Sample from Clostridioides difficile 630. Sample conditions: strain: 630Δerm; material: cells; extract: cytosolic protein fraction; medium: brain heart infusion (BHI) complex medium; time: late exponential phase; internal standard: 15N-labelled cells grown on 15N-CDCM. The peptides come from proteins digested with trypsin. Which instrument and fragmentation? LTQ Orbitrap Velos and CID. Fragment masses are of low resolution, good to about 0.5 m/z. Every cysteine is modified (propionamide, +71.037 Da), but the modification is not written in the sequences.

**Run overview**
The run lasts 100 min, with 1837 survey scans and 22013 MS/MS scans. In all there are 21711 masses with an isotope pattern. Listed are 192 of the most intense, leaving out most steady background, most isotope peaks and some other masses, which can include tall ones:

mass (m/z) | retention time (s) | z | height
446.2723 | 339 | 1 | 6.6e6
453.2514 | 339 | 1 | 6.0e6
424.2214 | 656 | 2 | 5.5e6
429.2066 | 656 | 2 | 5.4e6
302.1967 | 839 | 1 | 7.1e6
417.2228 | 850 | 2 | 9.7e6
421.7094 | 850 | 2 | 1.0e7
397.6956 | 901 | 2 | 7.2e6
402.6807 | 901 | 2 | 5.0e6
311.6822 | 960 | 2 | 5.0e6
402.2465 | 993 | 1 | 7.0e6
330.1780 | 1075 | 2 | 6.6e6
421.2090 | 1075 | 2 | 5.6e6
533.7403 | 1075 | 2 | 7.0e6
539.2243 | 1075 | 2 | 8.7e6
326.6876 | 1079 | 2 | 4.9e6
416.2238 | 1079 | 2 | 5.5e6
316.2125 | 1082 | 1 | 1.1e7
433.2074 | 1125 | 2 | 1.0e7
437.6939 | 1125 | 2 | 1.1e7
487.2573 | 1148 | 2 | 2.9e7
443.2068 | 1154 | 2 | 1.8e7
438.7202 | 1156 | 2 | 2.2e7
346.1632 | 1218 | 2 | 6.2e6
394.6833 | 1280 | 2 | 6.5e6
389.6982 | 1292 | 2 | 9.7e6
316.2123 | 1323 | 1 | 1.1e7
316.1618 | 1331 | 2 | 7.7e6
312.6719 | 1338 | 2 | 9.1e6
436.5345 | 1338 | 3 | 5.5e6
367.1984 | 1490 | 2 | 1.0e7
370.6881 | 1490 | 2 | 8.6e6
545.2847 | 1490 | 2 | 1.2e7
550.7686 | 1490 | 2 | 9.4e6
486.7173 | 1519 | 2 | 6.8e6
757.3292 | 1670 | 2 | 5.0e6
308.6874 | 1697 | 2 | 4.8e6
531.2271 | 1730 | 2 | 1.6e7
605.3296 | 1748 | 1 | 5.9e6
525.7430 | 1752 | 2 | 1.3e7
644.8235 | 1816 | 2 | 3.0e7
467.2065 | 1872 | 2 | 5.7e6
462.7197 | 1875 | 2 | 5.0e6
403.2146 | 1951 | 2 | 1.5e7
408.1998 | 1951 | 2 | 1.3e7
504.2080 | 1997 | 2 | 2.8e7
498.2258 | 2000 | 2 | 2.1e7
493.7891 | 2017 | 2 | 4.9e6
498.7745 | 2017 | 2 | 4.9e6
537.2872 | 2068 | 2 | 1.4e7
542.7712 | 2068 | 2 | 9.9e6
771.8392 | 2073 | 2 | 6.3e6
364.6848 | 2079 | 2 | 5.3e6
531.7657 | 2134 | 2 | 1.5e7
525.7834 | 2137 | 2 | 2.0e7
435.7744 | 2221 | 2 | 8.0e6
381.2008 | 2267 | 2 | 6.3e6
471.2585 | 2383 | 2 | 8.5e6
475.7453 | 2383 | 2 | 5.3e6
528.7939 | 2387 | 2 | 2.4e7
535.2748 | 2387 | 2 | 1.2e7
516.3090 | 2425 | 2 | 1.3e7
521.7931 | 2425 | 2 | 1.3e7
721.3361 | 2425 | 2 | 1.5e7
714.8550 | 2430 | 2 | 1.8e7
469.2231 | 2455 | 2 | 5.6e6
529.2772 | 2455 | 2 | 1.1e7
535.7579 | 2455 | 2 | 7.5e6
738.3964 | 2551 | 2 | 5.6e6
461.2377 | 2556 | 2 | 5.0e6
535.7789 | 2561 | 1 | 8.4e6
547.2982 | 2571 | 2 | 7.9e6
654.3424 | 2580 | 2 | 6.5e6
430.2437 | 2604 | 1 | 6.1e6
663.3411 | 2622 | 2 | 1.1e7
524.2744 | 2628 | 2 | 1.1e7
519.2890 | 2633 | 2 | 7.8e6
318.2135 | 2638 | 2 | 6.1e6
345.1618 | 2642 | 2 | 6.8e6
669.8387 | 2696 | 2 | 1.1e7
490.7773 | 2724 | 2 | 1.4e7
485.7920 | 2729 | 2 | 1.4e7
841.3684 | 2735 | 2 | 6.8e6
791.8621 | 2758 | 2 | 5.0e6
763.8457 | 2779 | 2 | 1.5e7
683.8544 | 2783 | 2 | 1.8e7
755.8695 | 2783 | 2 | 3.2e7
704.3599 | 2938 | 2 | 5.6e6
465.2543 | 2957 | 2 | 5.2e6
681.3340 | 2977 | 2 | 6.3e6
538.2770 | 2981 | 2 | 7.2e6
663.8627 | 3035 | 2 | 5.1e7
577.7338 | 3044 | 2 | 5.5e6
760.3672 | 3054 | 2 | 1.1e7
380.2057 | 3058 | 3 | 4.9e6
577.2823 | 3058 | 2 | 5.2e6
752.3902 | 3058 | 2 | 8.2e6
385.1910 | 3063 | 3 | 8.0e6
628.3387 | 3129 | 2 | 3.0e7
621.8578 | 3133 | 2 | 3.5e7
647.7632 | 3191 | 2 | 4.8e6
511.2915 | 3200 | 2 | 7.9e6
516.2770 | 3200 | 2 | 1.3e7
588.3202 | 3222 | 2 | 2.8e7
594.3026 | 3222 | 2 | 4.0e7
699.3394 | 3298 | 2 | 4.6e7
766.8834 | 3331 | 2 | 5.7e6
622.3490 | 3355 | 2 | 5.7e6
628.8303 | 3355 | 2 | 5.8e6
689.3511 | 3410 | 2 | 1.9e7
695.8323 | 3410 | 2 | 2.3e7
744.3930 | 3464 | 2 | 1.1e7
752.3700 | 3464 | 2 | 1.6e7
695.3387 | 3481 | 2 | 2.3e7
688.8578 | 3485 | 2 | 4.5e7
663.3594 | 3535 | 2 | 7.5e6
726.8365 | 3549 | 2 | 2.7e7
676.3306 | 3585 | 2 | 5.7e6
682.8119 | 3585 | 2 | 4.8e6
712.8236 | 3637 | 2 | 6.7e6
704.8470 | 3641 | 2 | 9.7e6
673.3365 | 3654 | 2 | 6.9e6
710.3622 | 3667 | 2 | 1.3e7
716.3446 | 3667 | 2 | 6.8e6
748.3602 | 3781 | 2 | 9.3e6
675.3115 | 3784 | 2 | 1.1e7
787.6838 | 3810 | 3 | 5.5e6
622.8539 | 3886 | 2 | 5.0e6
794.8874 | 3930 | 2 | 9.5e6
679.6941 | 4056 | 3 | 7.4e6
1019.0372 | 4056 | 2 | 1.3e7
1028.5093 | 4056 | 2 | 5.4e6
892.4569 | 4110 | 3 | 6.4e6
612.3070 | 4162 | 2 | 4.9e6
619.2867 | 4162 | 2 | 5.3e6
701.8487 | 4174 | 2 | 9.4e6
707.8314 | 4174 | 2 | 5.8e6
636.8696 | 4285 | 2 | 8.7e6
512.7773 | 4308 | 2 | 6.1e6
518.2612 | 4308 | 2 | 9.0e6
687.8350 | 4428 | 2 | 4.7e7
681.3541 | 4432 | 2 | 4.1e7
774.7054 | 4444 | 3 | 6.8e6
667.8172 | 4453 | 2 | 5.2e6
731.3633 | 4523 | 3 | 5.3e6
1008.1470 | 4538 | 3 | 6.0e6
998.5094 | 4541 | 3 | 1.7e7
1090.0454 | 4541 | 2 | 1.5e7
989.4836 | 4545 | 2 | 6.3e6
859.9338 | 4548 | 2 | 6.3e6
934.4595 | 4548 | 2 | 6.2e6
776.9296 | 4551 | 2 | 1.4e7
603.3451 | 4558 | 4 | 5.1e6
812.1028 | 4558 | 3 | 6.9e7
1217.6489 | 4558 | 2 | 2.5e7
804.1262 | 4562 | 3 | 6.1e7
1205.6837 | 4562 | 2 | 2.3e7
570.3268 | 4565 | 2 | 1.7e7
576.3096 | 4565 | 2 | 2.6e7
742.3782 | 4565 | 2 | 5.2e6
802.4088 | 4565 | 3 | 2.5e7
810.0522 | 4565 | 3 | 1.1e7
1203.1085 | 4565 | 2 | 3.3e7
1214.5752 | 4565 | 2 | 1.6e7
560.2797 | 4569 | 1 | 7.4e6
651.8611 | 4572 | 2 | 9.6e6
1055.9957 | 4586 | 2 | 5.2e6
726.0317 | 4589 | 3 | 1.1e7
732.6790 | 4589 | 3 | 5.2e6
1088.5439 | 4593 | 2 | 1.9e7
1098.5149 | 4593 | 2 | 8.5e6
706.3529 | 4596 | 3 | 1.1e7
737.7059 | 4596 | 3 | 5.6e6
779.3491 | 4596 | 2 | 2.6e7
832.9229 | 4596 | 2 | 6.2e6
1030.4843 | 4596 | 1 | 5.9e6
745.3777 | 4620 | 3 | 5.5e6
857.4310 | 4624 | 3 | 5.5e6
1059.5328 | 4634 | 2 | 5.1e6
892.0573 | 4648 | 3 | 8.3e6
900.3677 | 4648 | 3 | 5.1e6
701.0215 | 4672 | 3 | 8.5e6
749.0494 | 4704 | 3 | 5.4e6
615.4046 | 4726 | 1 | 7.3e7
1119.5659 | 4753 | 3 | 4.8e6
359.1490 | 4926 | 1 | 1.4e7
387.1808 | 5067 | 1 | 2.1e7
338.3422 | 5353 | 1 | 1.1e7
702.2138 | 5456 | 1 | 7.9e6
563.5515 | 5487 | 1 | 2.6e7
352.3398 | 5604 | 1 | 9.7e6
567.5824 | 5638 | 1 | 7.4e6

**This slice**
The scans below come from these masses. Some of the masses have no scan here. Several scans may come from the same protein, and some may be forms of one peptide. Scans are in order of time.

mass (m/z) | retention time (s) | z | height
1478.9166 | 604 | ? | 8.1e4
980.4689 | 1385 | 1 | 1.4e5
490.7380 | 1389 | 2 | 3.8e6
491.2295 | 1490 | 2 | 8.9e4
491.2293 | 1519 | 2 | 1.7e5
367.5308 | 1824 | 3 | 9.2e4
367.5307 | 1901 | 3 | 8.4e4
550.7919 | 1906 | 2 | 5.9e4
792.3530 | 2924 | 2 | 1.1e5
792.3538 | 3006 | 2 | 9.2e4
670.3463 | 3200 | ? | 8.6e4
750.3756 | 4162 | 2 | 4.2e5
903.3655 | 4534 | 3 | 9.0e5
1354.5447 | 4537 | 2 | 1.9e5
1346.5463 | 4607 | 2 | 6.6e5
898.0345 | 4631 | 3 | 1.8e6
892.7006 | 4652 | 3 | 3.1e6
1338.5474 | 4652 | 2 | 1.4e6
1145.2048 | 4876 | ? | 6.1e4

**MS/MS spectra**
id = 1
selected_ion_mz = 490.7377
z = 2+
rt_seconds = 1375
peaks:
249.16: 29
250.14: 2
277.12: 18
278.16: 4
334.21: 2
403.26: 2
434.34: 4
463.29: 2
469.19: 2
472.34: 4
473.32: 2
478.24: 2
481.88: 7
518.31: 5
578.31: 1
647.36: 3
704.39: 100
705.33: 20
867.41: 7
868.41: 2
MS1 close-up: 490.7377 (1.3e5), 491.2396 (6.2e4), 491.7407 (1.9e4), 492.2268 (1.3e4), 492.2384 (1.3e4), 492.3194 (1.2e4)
Matches:
1) LYGEDANAK | high, 99%
Protein: Valine--tRNA ligase (valS, Q180A1)
Ions assigned: 249.16 = a2, 277.12 = b2, 334.21 = b3, 403.26 = y4, 434.34 = y8^2, 463.29 = b4, 481.88 = parent-H2O^2, 518.31 = y5, 578.31 = b5, 647.36 = y6, 704.39 = y7, 705.33 = y7 isotope, 867.41 = y8, 868.41 = y8 isotope

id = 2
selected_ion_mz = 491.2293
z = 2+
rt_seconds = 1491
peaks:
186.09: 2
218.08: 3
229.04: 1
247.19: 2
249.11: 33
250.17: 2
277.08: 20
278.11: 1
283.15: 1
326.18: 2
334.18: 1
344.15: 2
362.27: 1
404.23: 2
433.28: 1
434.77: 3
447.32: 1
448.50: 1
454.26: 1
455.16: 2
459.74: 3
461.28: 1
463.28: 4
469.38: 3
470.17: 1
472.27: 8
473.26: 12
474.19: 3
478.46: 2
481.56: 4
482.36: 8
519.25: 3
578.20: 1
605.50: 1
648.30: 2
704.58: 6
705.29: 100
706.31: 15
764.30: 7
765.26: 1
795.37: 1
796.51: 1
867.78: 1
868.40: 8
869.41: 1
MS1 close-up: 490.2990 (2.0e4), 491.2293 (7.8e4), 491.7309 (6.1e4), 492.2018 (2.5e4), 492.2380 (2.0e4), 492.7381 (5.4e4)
Relative to scan 1, this peptide measures about 0.98 Da heavier. Recurring here: scan 1's b2, b4 and y8^2.
Matches:
1) LYGEDAN[Deamidated]AK | high, 98%
Protein: Valine--tRNA ligase (valS, Q180A1)
Ions assigned: 218.08 = y2, 249.11 = a2, 277.08 = b2, 434.77 = y8^2, 463.28 = b4, 482.36 = parent-H2O^2, 519.25 = y5, 648.30 = y6, 705.29 = y7, 706.31 = y7 isotope, 764.30 = b7, 765.26 = b7 isotope, 868.40 = y8, 869.41 = y8 isotope

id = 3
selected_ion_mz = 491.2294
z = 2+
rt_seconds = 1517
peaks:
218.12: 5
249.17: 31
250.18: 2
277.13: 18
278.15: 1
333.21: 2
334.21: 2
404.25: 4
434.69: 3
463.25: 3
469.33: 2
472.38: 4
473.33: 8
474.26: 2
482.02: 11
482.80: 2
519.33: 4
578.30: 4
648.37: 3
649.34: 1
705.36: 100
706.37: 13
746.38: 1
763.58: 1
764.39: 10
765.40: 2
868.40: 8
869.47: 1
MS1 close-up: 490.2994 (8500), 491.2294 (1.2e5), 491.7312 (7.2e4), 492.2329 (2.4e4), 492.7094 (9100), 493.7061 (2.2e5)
The same precursor as scan 2 and at about the same time. Recurring here: that scan's b4, b7, y2, y5, y6, y7, y8 and y8^2.
Matches:
1) LYGEDAN[Deamidated]AK | high, 99%
Protein: Valine--tRNA ligase (valS, Q180A1)
Ions assigned: 218.12 = y2, 249.17 = a2, 277.13 = b2, 333.21 = y3, 404.25 = y4, 434.69 = y8^2, 463.25 = b4, 482.02 = parent-H2O^2, 519.33 = y5, 578.30 = b5, 648.37 = y6, 649.34 = b6, 705.36 = y7, 706.37 = y7 isotope, 746.38 = b7-H2O, 764.39 = b7, 765.40 = b7 isotope, 868.40 = y8, 869.47 = y8 isotope

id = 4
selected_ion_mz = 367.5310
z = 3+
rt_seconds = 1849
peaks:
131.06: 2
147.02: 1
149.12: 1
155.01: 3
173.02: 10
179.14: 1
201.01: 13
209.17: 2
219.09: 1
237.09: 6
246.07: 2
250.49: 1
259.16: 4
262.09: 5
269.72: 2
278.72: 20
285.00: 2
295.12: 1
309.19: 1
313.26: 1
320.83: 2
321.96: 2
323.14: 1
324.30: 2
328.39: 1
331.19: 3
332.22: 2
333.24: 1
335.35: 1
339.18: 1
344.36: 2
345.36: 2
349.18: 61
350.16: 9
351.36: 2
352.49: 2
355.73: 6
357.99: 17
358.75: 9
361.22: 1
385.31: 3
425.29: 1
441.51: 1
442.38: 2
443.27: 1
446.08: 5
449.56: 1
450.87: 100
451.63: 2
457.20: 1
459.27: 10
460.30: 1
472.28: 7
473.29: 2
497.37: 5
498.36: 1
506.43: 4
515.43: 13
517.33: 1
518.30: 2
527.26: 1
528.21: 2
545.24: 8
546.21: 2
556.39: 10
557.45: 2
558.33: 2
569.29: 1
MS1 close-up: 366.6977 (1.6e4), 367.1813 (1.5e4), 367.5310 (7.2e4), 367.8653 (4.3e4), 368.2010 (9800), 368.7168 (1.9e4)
Matches:
1) AEMNVPPSKK | high, 99%
Protein: Valine--tRNA ligase (valS, Q180A1)
Ions assigned: 173.02 = a2, 201.01 = b2, 278.72 = y5^2, 385.31 = y7^2, 446.08 = b4, 450.87 = y8^2, 459.27 = y4, 460.30 = y4 isotope, 515.43 = y9^2, 545.24 = b5, 546.21 = b5 isotope, 556.39 = y5, 557.45 = y5 isotope

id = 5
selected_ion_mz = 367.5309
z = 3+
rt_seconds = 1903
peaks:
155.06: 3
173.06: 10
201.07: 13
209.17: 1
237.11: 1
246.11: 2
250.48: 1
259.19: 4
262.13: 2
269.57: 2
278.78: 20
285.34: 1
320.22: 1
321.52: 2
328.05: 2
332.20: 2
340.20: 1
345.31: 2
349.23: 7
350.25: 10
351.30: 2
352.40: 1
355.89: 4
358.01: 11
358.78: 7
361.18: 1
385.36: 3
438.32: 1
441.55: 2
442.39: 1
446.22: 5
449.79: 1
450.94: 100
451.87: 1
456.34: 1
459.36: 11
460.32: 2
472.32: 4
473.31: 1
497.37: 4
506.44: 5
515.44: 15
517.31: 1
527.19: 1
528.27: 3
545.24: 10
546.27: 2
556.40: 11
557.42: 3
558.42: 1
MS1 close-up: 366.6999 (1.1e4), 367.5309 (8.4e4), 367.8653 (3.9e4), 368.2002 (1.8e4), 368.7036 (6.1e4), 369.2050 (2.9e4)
Same precursor as scan 4. Recurring here: that scan's b4, b5, y4, y5, y5^2, y7^2, y8^2 and y9^2.
Matches:
1) AEMNVPPSKK | high, 99%
Protein: Valine--tRNA ligase (valS, Q180A1)
Ions assigned: 173.06 = a2, 201.07 = b2, 278.78 = y5^2, 385.36 = y7^2, 446.22 = b4, 450.94 = y8^2, 459.36 = y4, 460.32 = y4 isotope, 515.44 = y9^2, 528.27 = b5-NH3, 545.24 = b5, 546.27 = b5 isotope, 556.40 = y5, 557.42 = y5 isotope

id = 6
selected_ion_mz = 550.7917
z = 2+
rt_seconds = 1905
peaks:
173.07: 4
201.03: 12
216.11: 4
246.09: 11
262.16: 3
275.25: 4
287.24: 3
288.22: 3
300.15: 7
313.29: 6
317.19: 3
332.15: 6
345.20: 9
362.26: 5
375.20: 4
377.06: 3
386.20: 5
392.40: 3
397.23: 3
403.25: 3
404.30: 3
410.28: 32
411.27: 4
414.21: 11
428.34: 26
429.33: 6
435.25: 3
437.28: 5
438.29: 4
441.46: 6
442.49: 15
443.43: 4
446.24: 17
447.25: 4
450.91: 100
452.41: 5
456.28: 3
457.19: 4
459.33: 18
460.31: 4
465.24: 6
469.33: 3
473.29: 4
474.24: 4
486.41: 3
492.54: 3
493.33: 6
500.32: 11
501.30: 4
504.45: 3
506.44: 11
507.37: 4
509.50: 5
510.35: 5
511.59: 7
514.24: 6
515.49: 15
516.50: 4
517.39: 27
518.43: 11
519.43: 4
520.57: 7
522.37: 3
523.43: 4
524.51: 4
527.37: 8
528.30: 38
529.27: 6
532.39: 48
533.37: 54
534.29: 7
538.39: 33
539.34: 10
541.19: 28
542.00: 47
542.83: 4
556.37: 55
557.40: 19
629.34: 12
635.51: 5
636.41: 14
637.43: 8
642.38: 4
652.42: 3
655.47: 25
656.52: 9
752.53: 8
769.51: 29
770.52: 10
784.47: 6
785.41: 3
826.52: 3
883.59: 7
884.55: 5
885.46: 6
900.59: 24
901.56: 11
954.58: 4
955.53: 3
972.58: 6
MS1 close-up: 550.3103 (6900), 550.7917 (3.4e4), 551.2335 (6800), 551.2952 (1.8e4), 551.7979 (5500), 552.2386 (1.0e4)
Same neutral mass as scan 5, at another charge and at about the same time. Shared peaks include that scan's b2, b4, y4, y5, y8^2 and y9^2.
Matches:
1) AEMNVPPSKK | high, 99%
Protein: Valine--tRNA ligase (valS, Q180A1)
Ions assigned: 173.07 = a2, 201.03 = b2, 275.25 = y2, 332.15 = b3, 345.20 = y3-NH3, 362.26 = y3, 428.34 = b4-H2O, 446.24 = b4, 447.25 = b4 isotope, 450.91 = y8^2, 459.33 = y4, 460.31 = y4 isotope, 506.44 = y9-H2O^2, 515.49 = y9^2, 527.37 = b5-H2O, 528.30 = b5-NH3, 529.27 = b5-NH3 isotope, 542.00 = parent-H2O^2, 556.37 = y5, 557.40 = y5 isotope, 642.38 = b6, 655.47 = y6, 656.52 = y6 isotope, 769.51 = y7, 770.52 = y7 isotope, 826.52 = b8, 900.59 = y8, 901.56 = y8 isotope, 954.58 = b9, 955.53 = b9 isotope

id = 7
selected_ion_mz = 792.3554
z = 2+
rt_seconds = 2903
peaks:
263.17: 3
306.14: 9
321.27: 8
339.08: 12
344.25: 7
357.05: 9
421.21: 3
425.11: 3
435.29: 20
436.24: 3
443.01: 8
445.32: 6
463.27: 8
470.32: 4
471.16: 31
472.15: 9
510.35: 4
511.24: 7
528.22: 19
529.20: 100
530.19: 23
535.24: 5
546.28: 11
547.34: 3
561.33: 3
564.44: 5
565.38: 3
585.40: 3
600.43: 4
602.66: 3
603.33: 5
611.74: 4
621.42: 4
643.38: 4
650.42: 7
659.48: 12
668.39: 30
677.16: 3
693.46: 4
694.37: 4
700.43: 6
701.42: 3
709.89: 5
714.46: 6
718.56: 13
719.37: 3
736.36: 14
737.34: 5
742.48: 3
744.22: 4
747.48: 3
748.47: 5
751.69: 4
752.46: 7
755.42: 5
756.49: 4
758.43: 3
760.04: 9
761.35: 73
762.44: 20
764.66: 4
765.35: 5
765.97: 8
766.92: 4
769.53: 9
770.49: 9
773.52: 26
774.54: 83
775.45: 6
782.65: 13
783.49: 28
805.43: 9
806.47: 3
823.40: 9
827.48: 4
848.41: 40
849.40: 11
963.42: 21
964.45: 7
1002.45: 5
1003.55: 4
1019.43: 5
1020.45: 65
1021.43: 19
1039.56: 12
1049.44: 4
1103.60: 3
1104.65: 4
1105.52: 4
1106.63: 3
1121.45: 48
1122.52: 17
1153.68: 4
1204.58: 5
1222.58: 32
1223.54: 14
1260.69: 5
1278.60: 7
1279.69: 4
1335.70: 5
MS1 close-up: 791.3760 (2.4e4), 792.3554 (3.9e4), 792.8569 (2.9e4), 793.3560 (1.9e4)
Matches:
1) FTLTTGN[Deamidated]SPENDMR | high, 99%
Protein: Valine--tRNA ligase (valS, Q180A1)
Ions assigned: 306.14 = y2, 344.25 = b3-H2O, 421.21 = y3, 435.29 = a4, 445.32 = b4-H2O, 463.27 = b4, 535.24 = y4, 546.28 = b5-H2O, 564.44 = b5, 603.33 = b6-H2O, 611.74 = y11^2, 621.42 = b6, 659.48 = y12-H2O^2, 668.39 = y12^2, 736.36 = b7, 737.34 = b7 isotope, 761.35 = y6, 762.44 = y6 isotope, 783.49 = parent-H2O^2, 805.43 = b8-H2O, 823.40 = b8, 848.41 = y7, 849.40 = y7 isotope, 963.42 = y8, 964.45 = y8 isotope, 1002.45 = y9-H2O, 1003.55 = y9-H2O isotope, 1020.45 = y9, 1021.43 = y9 isotope, 1049.44 = b10, 1121.45 = y10, 1122.52 = y10 isotope, 1204.58 = y11-H2O, 1222.58 = y11, 1223.54 = y11 isotope, 1278.60 = b12, 1279.69 = b12 isotope, 1335.70 = y12

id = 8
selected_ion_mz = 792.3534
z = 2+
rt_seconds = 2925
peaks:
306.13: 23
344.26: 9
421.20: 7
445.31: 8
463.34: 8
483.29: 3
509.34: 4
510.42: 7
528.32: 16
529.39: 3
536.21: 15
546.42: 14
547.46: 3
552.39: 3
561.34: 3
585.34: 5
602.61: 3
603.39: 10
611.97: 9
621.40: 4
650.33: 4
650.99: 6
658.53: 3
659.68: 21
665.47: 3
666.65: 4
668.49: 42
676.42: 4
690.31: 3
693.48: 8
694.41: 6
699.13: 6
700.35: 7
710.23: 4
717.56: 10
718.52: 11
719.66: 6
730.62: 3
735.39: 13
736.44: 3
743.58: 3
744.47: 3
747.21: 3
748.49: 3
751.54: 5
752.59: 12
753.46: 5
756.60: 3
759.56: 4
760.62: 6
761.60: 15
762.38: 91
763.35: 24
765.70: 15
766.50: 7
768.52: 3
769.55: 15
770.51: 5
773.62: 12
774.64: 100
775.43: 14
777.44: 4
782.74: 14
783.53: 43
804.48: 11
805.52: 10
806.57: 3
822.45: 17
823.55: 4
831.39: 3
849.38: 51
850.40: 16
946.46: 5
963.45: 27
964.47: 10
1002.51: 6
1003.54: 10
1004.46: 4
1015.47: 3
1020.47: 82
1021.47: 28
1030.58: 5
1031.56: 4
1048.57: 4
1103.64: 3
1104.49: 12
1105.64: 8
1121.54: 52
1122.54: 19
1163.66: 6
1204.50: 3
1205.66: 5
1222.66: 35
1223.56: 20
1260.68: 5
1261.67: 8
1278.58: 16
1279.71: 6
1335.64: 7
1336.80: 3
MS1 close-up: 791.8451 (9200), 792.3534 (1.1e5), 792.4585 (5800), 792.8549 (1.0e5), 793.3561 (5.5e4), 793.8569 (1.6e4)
The same precursor as scan 7 and at about the same time. A modification may sit on another residue here, which would move the fragments between the two sites. Recurring here: scan 7's y3, y8, y9, y10, y11, y11^2, y12 and y12^2.
Matches:
1) FTLTTGNSPEN[Deamidated]DMR | high, 99%
Protein: Valine--tRNA ligase (valS, Q180A1)
Ions assigned: 306.13 = y2, 344.26 = b3-H2O, 421.20 = y3, 445.31 = b4-H2O, 463.34 = b4, 536.21 = y4, 546.42 = b5-H2O, 547.46 = b5-H2O isotope, 603.39 = b6-H2O, 611.97 = y11^2, 621.40 = b6, 668.49 = y12^2, 735.39 = b7, 736.44 = b7 isotope, 762.38 = y6, 763.35 = y6 isotope, 783.53 = parent-H2O^2, 804.48 = b8-H2O, 822.45 = b8, 823.55 = b8 isotope, 831.39 = y7-H2O, 849.38 = y7, 850.40 = y7 isotope, 946.46 = y8-NH3, 963.45 = y8, 964.47 = y8 isotope, 1002.51 = y9-H2O, 1020.47 = y9, 1021.47 = y9 isotope, 1030.58 = b10-H2O, 1048.57 = b10, 1104.49 = y10-NH3, 1105.64 = y10-NH3 isotope, 1121.54 = y10, 1122.54 = y10 isotope, 1163.66 = b11, 1204.50 = y11-H2O, 1222.66 = y11, 1223.56 = y11 isotope, 1260.68 = b12-H2O, 1261.67 = b12-NH3, 1278.58 = b12, 1279.71 = b12 isotope, 1335.64 = y12, 1336.80 = y12 isotope

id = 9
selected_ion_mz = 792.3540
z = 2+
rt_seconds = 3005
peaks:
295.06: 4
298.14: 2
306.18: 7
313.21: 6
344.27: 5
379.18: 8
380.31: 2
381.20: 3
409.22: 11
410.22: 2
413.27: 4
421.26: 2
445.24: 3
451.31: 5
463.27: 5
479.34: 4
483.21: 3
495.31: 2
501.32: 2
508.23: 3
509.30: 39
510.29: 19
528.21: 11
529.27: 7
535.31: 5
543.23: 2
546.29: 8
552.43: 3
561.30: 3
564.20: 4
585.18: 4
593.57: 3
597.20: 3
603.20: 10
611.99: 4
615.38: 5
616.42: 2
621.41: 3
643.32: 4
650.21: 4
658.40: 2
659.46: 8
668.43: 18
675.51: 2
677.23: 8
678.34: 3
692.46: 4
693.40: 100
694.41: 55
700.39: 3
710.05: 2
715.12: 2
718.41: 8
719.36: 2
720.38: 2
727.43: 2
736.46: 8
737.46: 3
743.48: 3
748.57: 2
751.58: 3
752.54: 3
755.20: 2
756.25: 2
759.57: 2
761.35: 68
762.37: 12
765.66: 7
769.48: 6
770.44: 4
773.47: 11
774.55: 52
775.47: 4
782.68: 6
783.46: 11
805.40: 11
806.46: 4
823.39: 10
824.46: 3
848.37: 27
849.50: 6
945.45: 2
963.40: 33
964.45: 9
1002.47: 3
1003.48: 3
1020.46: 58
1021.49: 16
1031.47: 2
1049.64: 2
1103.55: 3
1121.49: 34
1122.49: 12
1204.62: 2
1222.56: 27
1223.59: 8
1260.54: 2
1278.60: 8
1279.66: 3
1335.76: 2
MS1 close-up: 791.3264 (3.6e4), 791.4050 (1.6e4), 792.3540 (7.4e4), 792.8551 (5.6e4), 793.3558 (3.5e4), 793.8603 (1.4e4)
Same precursor as scan 8. A modification may sit on another residue here, which would move the fragments between the two sites. Recurring here: scan 8's b12, y2, y3, y8, y9, y10, y11 and y12^2.
Matches:
1) FTLTTGN[Deamidated]SPENDMR | high, 99%
Protein: Valine--tRNA ligase (valS, Q180A1)
Ions assigned: 306.18 = y2, 344.27 = b3-H2O, 421.26 = y3, 445.24 = b4-H2O, 463.27 = b4, 535.31 = y4, 546.29 = b5-H2O, 561.30 = y10^2, 621.41 = b6, 659.46 = y12-H2O^2, 668.43 = y12^2, 718.41 = b7-H2O, 736.46 = b7, 737.46 = b7 isotope, 761.35 = y6, 762.37 = y6 isotope, 783.46 = parent-H2O^2, 805.40 = b8-H2O, 823.39 = b8, 824.46 = b8 isotope, 848.37 = y7, 849.50 = y7 isotope, 963.40 = y8, 964.45 = y8 isotope, 1002.47 = y9-H2O, 1020.46 = y9, 1021.49 = y9 isotope, 1031.47 = b10-H2O, 1049.64 = b10, 1103.55 = y10-H2O, 1121.49 = y10, 1122.49 = y10 isotope, 1204.62 = y11-H2O, 1222.56 = y11, 1223.59 = y11 isotope, 1260.54 = b12-H2O, 1278.60 = b12, 1279.66 = b12 isotope

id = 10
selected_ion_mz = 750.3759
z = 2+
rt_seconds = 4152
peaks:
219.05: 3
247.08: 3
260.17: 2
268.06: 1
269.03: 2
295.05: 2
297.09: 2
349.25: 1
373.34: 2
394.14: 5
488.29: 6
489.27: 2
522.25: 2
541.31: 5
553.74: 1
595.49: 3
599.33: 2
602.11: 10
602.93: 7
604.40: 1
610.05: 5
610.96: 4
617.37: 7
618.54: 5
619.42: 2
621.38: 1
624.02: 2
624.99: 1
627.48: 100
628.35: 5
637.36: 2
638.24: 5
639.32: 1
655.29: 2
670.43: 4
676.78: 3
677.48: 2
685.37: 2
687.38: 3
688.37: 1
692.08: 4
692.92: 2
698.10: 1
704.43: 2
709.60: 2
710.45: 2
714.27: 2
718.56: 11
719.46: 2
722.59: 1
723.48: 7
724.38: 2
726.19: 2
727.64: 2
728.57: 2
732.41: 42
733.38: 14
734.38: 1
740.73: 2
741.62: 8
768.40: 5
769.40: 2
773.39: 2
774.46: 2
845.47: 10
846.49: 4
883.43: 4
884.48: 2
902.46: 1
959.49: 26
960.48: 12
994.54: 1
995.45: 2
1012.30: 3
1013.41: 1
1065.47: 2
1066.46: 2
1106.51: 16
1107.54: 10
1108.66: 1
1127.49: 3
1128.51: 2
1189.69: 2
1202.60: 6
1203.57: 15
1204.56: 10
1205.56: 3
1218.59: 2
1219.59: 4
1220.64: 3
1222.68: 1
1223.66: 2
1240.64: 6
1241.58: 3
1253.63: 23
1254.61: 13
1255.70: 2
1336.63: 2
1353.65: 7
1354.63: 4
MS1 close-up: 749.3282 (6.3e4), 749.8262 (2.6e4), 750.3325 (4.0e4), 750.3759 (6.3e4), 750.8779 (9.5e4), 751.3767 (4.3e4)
Matches:
1) FVFM[Oxidation]NIDEDIIK | high, 99%
Protein: Valine--tRNA ligase (valS, Q180A1)
Ions assigned: 247.08 = b2, 260.17 = y2, 373.34 = y3, 394.14 = b3, 488.29 = y4, 489.27 = y4 isotope, 541.31 = b4, 617.37 = y5, 627.48 = y10^2, 637.36 = b5-H2O, 638.24 = b5-NH3, 639.32 = b5-NH3 isotope, 655.29 = b5, 732.41 = y6, 733.38 = y6 isotope, 741.62 = parent-H2O^2, 768.40 = b6, 769.40 = b6 isotope, 845.47 = y7, 846.49 = y7 isotope, 883.43 = b7, 884.48 = b7 isotope, 959.49 = y8, 960.48 = y8 isotope, 1106.51 = y9, 1107.54 = y9 isotope, 1127.49 = b9, 1128.51 = b9 isotope, 1240.64 = b10, 1241.58 = b10 isotope, 1253.63 = y10, 1254.61 = y10 isotope, 1353.65 = b11, 1354.63 = b11 isotope

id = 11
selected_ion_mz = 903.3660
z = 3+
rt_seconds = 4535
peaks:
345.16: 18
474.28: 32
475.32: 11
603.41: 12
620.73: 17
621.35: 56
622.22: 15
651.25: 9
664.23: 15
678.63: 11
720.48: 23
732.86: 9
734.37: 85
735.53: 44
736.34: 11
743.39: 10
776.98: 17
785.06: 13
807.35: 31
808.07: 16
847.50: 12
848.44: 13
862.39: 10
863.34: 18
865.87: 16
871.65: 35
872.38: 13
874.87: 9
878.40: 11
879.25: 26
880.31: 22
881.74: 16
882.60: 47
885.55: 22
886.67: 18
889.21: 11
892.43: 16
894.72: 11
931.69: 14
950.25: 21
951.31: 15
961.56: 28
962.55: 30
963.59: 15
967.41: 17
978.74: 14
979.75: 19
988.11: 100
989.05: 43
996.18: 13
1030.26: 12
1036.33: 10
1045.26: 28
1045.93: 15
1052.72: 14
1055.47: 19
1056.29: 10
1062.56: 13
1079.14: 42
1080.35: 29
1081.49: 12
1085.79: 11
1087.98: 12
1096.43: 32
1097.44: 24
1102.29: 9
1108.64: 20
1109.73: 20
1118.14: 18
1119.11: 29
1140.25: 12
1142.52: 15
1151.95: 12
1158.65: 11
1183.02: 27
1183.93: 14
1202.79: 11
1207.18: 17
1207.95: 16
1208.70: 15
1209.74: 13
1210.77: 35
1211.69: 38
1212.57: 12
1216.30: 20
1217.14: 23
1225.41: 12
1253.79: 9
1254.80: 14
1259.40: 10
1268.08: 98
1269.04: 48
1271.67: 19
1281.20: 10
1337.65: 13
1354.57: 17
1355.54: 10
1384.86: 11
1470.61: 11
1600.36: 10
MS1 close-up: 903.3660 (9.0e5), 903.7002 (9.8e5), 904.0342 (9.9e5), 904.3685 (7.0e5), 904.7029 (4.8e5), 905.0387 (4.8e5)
Matches:
1) YNEEDNMAEEEDMM[Oxidation]NLLM[Oxidation]EGIR | fairly high, 95%
Protein: Valine--tRNA ligase (valS, Q180A1)
Ions assigned: 345.16 = y3, 474.28 = y4, 475.32 = y4 isotope, 621.35 = y5, 622.22 = y5 isotope, 651.25 = b5, 734.37 = y6, 807.35 = y13^2, 847.50 = y7, 871.65 = y14^2, 961.56 = y8, 967.41 = b8, 988.11 = b16^2, 1096.43 = b9, 1097.44 = b9 isotope, 1108.64 = y9, 1118.14 = b18^2, 1210.77 = b20^2, 1216.30 = y20^2, 1225.41 = b10, 1354.57 = y11 or b11

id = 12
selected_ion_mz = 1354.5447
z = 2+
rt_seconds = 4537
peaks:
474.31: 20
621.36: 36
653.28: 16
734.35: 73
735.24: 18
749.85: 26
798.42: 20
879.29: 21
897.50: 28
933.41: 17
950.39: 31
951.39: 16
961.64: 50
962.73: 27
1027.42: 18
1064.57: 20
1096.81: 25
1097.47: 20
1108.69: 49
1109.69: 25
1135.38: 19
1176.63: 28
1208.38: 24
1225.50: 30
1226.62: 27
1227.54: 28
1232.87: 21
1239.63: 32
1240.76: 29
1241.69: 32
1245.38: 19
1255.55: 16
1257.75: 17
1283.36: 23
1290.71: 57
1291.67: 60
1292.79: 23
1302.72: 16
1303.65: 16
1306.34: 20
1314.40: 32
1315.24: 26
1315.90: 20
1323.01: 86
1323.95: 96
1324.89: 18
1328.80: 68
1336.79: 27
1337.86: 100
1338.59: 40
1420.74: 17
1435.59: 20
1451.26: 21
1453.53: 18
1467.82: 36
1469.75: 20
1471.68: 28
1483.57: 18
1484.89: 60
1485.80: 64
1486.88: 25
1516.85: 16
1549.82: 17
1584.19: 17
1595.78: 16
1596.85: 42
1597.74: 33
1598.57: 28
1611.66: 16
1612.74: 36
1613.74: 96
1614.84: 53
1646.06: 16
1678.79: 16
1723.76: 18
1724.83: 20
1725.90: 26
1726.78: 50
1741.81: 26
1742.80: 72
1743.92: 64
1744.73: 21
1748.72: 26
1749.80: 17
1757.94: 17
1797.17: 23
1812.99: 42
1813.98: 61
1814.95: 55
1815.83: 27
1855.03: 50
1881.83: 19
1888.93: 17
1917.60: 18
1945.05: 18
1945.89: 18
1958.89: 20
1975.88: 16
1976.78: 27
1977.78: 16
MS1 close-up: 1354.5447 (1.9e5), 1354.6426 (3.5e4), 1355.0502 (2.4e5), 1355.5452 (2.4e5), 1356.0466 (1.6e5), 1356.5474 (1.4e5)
The same neutral mass as scan 11, at another charge and at about the same time. The peaks in common include that scan's b10, y4, y5, y6, y8 and y9.
Matches:
1) YNEEDNMAEEEDMM[Oxidation]NLLM[Oxidation]EGIR | medium, 80%
2) YNEEDNMAEEEDM[Oxidation]MNLLM[Oxidation]EGIR | very low, 5%
Protein: Valine--tRNA ligase (valS, Q180A1)
Ions assigned, assuming the first: 474.31 = y4, 621.36 = y5, 734.35 = y6, 735.24 = y6 isotope, 879.29 = b7-NH3, 950.39 = b8-NH3, 951.39 = b8-NH3 isotope, 961.64 = y8, 962.73 = y8 isotope, 1108.69 = y9, 1109.69 = y9 isotope, 1208.38 = b10-NH3, 1225.50 = b10, 1226.62 = b10 isotope, 1239.63 = y10, 1240.76 = y10 isotope, 1469.75 = b12, 1483.57 = y12, 1595.78 = y13-NH3, 1612.74 = y13, 1723.76 = y14-H2O, 1724.83 = y14-H2O isotope, 1741.81 = y14, 1812.99 = y15

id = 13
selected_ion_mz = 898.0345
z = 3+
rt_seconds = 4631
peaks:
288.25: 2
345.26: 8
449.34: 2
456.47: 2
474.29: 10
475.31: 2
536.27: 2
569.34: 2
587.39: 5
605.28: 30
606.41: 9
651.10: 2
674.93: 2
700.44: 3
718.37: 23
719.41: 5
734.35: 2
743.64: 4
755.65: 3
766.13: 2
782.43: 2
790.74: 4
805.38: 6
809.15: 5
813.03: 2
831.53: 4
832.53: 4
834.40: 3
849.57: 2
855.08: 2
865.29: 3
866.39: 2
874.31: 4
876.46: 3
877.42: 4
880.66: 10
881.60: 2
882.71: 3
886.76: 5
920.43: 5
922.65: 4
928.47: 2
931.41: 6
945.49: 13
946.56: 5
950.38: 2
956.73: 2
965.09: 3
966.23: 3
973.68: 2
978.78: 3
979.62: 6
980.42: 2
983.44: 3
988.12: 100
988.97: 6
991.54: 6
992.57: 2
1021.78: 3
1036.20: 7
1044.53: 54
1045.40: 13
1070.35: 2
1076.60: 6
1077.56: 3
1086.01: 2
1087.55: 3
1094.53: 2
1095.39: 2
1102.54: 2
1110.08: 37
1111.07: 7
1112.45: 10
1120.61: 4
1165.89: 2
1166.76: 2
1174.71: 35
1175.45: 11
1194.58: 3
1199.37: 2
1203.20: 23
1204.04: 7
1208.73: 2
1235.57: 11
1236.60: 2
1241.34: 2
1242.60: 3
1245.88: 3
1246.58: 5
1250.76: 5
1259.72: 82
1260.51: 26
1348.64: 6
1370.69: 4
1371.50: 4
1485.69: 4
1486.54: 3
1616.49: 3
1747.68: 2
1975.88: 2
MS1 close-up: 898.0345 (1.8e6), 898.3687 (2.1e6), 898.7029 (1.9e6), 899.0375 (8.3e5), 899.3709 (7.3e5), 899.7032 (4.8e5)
Against scan 11, the neutral mass is about 15.99 Da lighter. The peaks in common include that scan's b5, b16^2, y3 and y4. Moved by the same mass, divided by the ion's charge: scan 11's b18^2 to 1110.08, b20^2 to 1203.20, y5 to 605.28, y6 to 718.37, y7 to 831.53.
Matches:
1) YNEEDNM[Oxidation]AEEEDMMNLLMEGIR | high, 99%
Protein: Valine--tRNA ligase (valS, Q180A1)
Ions assigned: 288.25 = y2, 345.26 = y3, 474.29 = y4, 475.31 = y4 isotope, 536.27 = b4, 587.39 = y5-H2O, 605.28 = y5, 606.41 = y5 isotope, 651.10 = b5, 700.44 = y6-H2O, 718.37 = y6, 719.41 = y6 isotope, 831.53 = y7, 865.29 = b14-H2O^2, 874.31 = b14^2, 928.47 = y8-NH3, 931.41 = b15^2, 945.49 = y8, 946.56 = y8 isotope, 983.44 = b8, 988.12 = b16^2, 1044.53 = b17^2, 1076.60 = y9, 1077.56 = y9 isotope, 1095.39 = b9-NH3, 1110.08 = b18^2, 1112.45 = b9, 1174.71 = b19^2, 1203.20 = b20^2, 1241.34 = b10, 1259.72 = b21^2, 1616.49 = b13, 1747.68 = b14

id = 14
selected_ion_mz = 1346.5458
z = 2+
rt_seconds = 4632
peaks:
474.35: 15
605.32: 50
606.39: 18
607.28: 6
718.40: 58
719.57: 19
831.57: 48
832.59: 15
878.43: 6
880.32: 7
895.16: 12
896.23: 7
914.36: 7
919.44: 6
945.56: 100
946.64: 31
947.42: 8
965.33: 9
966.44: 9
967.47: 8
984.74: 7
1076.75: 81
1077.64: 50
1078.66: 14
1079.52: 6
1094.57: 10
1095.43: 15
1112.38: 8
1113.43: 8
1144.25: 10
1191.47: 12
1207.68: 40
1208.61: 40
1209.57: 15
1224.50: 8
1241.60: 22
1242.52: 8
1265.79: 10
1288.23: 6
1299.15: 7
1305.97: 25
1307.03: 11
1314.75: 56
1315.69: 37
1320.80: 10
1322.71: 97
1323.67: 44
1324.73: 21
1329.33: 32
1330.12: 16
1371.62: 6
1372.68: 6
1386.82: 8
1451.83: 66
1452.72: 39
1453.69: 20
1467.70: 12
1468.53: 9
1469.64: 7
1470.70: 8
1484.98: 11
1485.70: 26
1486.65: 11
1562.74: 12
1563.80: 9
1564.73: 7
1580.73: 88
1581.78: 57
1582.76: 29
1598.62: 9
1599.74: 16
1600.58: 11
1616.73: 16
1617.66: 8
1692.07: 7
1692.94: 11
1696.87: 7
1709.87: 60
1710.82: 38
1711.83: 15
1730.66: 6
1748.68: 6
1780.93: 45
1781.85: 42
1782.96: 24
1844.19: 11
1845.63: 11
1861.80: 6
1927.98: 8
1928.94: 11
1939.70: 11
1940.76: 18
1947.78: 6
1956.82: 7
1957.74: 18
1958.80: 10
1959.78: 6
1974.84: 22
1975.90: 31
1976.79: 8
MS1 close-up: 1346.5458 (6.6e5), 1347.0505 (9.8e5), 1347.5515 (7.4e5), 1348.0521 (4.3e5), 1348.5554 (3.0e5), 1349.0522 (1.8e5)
The same neutral mass as scan 13, at another charge and at about the same time. Shared peaks include that scan's b10, b13, y4, y5, y6, y7, y8 and y9.
Matches:
1) YNEEDNM[Oxidation]AEEEDMMNLLMEGIR | high, 99%
Protein: Valine--tRNA ligase (valS, Q180A1)
Ions assigned: 474.35 = y4, 605.32 = y5, 606.39 = y5 isotope, 718.40 = y6, 719.57 = y6 isotope, 831.57 = y7, 832.59 = y7 isotope, 895.16 = b7-NH3, 896.23 = b7-NH3 isotope, 945.56 = y8, 946.64 = y8 isotope, 965.33 = b8-H2O, 966.44 = b8-NH3, 1076.75 = y9, 1077.64 = y9 isotope, 1094.57 = b9-H2O, 1095.43 = b9-NH3, 1112.38 = b9, 1207.68 = y10, 1224.50 = b10-NH3, 1241.60 = b10, 1242.52 = b10 isotope, 1322.71 = y11, 1323.67 = y11 isotope, 1451.83 = y12, 1452.72 = y12 isotope, 1467.70 = b12-H2O, 1485.70 = b12, 1486.65 = b12 isotope, 1562.74 = y13-H2O, 1563.80 = y13-H2O isotope, 1580.73 = y13, 1581.78 = y13 isotope, 1598.62 = b13-H2O, 1599.74 = b13-NH3, 1600.58 = b13-NH3 isotope, 1616.73 = b13, 1617.66 = b13 isotope, 1709.87 = y14, 1710.82 = y14 isotope, 1730.66 = b14-NH3, 1780.93 = y15, 1781.85 = y15 isotope, 1861.80 = b15, 1927.98 = y16, 1928.94 = y16 isotope, 1956.82 = b16-H2O, 1957.74 = b16-NH3, 1958.80 = b16-NH3 isotope, 1974.84 = b16, 1975.90 = b16 isotope

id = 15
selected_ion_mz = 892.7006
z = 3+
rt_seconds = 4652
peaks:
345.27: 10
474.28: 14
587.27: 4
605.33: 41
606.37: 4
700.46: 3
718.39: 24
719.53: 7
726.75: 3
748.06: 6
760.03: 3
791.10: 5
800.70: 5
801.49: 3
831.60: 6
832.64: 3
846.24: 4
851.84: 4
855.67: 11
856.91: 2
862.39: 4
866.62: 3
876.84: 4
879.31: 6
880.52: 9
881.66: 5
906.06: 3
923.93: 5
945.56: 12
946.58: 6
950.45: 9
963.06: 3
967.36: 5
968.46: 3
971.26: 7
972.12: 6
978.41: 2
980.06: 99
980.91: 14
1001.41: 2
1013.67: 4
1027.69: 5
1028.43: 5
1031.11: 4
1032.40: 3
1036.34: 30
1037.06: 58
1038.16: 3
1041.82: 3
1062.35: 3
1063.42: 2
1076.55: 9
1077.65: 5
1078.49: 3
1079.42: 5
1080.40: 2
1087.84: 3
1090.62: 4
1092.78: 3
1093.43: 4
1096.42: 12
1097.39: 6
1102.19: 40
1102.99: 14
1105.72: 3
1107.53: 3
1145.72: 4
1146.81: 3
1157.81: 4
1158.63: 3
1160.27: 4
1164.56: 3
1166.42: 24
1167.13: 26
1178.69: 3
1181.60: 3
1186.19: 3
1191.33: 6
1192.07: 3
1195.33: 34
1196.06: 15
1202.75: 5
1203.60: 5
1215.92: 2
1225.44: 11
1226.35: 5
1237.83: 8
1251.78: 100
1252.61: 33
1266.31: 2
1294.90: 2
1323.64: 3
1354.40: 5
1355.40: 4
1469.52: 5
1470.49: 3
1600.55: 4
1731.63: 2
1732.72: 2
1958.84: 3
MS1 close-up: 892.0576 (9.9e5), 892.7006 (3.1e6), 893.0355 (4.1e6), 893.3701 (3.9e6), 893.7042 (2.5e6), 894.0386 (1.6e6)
Compared with scan 14, the neutral mass is about 16.00 Da lighter. The peaks in common include that scan's y4, y5, y6, y7, y8 and y9. Shifted by that mass: that scan's b9 to 1096.42, b10 to 1225.44, b12 to 1469.52, b13 to 1600.55, b16 to 1958.84.
Matches:
1) YNEEDNMAEEEDMMNLLMEGIR | high, 99%
Protein: Valine--tRNA ligase (valS, Q180A1)
Ions assigned: 345.27 = y3, 474.28 = y4, 587.27 = y5-H2O, 605.33 = y5, 606.37 = y5 isotope, 700.46 = y6-H2O, 718.39 = y6, 719.53 = y6 isotope, 791.10 = y13^2, 831.60 = y7, 832.64 = y7 isotope, 855.67 = y14^2, 879.31 = b7-NH3, 945.56 = y8, 946.58 = y8 isotope, 950.45 = b8-NH3, 967.36 = b8, 968.46 = b8 isotope, 980.06 = b16^2, 1013.67 = y17^2, 1036.34 = b17^2, 1076.55 = y9, 1077.65 = y9 isotope, 1079.42 = b9-NH3, 1080.40 = b9-NH3 isotope, 1096.42 = b9, 1097.39 = b9 isotope, 1102.19 = b18^2, 1166.42 = b19^2, 1195.33 = b20^2, 1225.44 = b10, 1226.35 = b10 isotope, 1251.78 = b21^2, 1354.40 = b11, 1355.40 = b11 isotope, 1469.52 = b12, 1470.49 = b12 isotope, 1600.55 = b13, 1731.63 = b14, 1732.72 = b14 isotope, 1958.84 = b16

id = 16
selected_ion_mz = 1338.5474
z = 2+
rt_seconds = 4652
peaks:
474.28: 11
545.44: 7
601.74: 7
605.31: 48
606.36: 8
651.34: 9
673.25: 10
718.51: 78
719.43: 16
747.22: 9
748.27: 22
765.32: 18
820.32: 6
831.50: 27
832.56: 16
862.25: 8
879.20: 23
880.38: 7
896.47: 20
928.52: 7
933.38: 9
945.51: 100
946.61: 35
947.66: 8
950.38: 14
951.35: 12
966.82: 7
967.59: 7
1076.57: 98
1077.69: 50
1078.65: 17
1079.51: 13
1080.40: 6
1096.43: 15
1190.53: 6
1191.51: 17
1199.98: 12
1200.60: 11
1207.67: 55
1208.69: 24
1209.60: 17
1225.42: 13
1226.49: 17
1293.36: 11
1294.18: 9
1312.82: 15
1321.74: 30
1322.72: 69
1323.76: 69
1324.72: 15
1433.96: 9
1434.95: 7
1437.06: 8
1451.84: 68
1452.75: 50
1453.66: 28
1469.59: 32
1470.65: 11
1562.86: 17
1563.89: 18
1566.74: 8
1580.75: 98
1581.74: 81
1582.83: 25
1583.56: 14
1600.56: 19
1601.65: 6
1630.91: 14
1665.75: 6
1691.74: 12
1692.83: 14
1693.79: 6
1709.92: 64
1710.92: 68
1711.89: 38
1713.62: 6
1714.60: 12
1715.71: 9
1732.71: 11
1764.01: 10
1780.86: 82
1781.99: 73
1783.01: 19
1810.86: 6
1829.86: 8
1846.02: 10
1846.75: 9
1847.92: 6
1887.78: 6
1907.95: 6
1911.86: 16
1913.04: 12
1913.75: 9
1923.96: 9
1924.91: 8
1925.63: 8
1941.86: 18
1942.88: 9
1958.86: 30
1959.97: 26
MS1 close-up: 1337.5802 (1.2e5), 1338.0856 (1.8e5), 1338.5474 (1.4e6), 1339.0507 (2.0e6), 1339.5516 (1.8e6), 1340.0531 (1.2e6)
The same neutral mass as scan 15, in a different charge state and at about the same time. Shared peaks include that scan's b13, b16, y4, y5, y6, y7, y8 and y9.
Matches:
1) YNEEDNMAEEEDMMNLLMEGIR | high, 99%
Protein: Valine--tRNA ligase (valS, Q180A1)
Ions assigned: 474.28 = y4, 605.31 = y5, 606.36 = y5 isotope, 651.34 = b5, 718.51 = y6, 719.43 = y6 isotope, 748.27 = b6-NH3, 765.32 = b6, 831.50 = y7, 832.56 = y7 isotope, 896.47 = b7, 928.52 = y8-NH3, 945.51 = y8, 946.61 = y8 isotope, 950.38 = b8-NH3, 967.59 = b8, 1076.57 = y9, 1077.69 = y9 isotope, 1096.43 = b9, 1199.98 = y20^2, 1207.67 = y10, 1208.69 = y10 isotope, 1225.42 = b10, 1322.72 = y11, 1323.76 = y11 isotope, 1451.84 = y12, 1452.75 = y12 isotope, 1469.59 = b12, 1470.65 = b12 isotope, 1580.75 = y13, 1581.74 = y13 isotope, 1583.56 = b13-NH3, 1600.56 = b13, 1601.65 = b13 isotope, 1692.83 = y14-NH3, 1693.79 = y14-NH3 isotope, 1709.92 = y14, 1710.92 = y14 isotope, 1713.62 = b14-H2O, 1714.60 = b14-NH3, 1715.71 = b14-NH3 isotope, 1780.86 = y15, 1781.99 = y15 isotope, 1911.86 = y16, 1913.04 = y16 isotope, 1958.86 = b16, 1959.97 = b16 isotope

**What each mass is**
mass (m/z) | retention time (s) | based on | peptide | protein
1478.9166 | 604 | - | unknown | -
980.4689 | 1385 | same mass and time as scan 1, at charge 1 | LYGEDANAK | valS
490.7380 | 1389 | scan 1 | LYGEDANAK | valS
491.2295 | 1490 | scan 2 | LYGEDAN[Deamidated]AK | valS
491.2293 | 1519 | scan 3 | LYGEDAN[Deamidated]AK | valS
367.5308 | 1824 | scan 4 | AEMNVPPSKK | valS
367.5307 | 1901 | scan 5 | AEMNVPPSKK | valS
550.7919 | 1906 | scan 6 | AEMNVPPSKK | valS
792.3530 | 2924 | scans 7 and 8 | FTLTTGN[Deamidated]SPENDMR | valS
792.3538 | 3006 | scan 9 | FTLTTGN[Deamidated]SPENDMR | valS
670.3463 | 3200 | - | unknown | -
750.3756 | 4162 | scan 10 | FVFM[Oxidation]NIDEDIIK | valS
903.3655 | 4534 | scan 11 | YNEEDNMAEEEDMM[Oxidation]NLLM[Oxidation]EGIR | valS
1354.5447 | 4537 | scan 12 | YNEEDNMAEEEDMM[Oxidation]NLLM[Oxidation]EGIR (site uncertain) | valS
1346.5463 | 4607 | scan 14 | YNEEDNM[Oxidation]AEEEDMMNLLMEGIR | valS
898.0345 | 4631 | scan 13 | YNEEDNM[Oxidation]AEEEDMMNLLMEGIR | valS
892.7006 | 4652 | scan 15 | YNEEDNMAEEEDMMNLLMEGIR | valS
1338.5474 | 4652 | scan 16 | YNEEDNMAEEEDMMNLLMEGIR | valS
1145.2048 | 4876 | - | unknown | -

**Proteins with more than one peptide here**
- Scans 1, 2, 3, 4, 5, 6, 7, 8, 9, 10, 11, 12, 13, 14, 15 and 16: 5 peptides of Valine--tRNA ligase (valS, Q180A1). These scans cover residues 552-565, 587-598, 663-671, 719-740 and 747-756 of its 888 residues.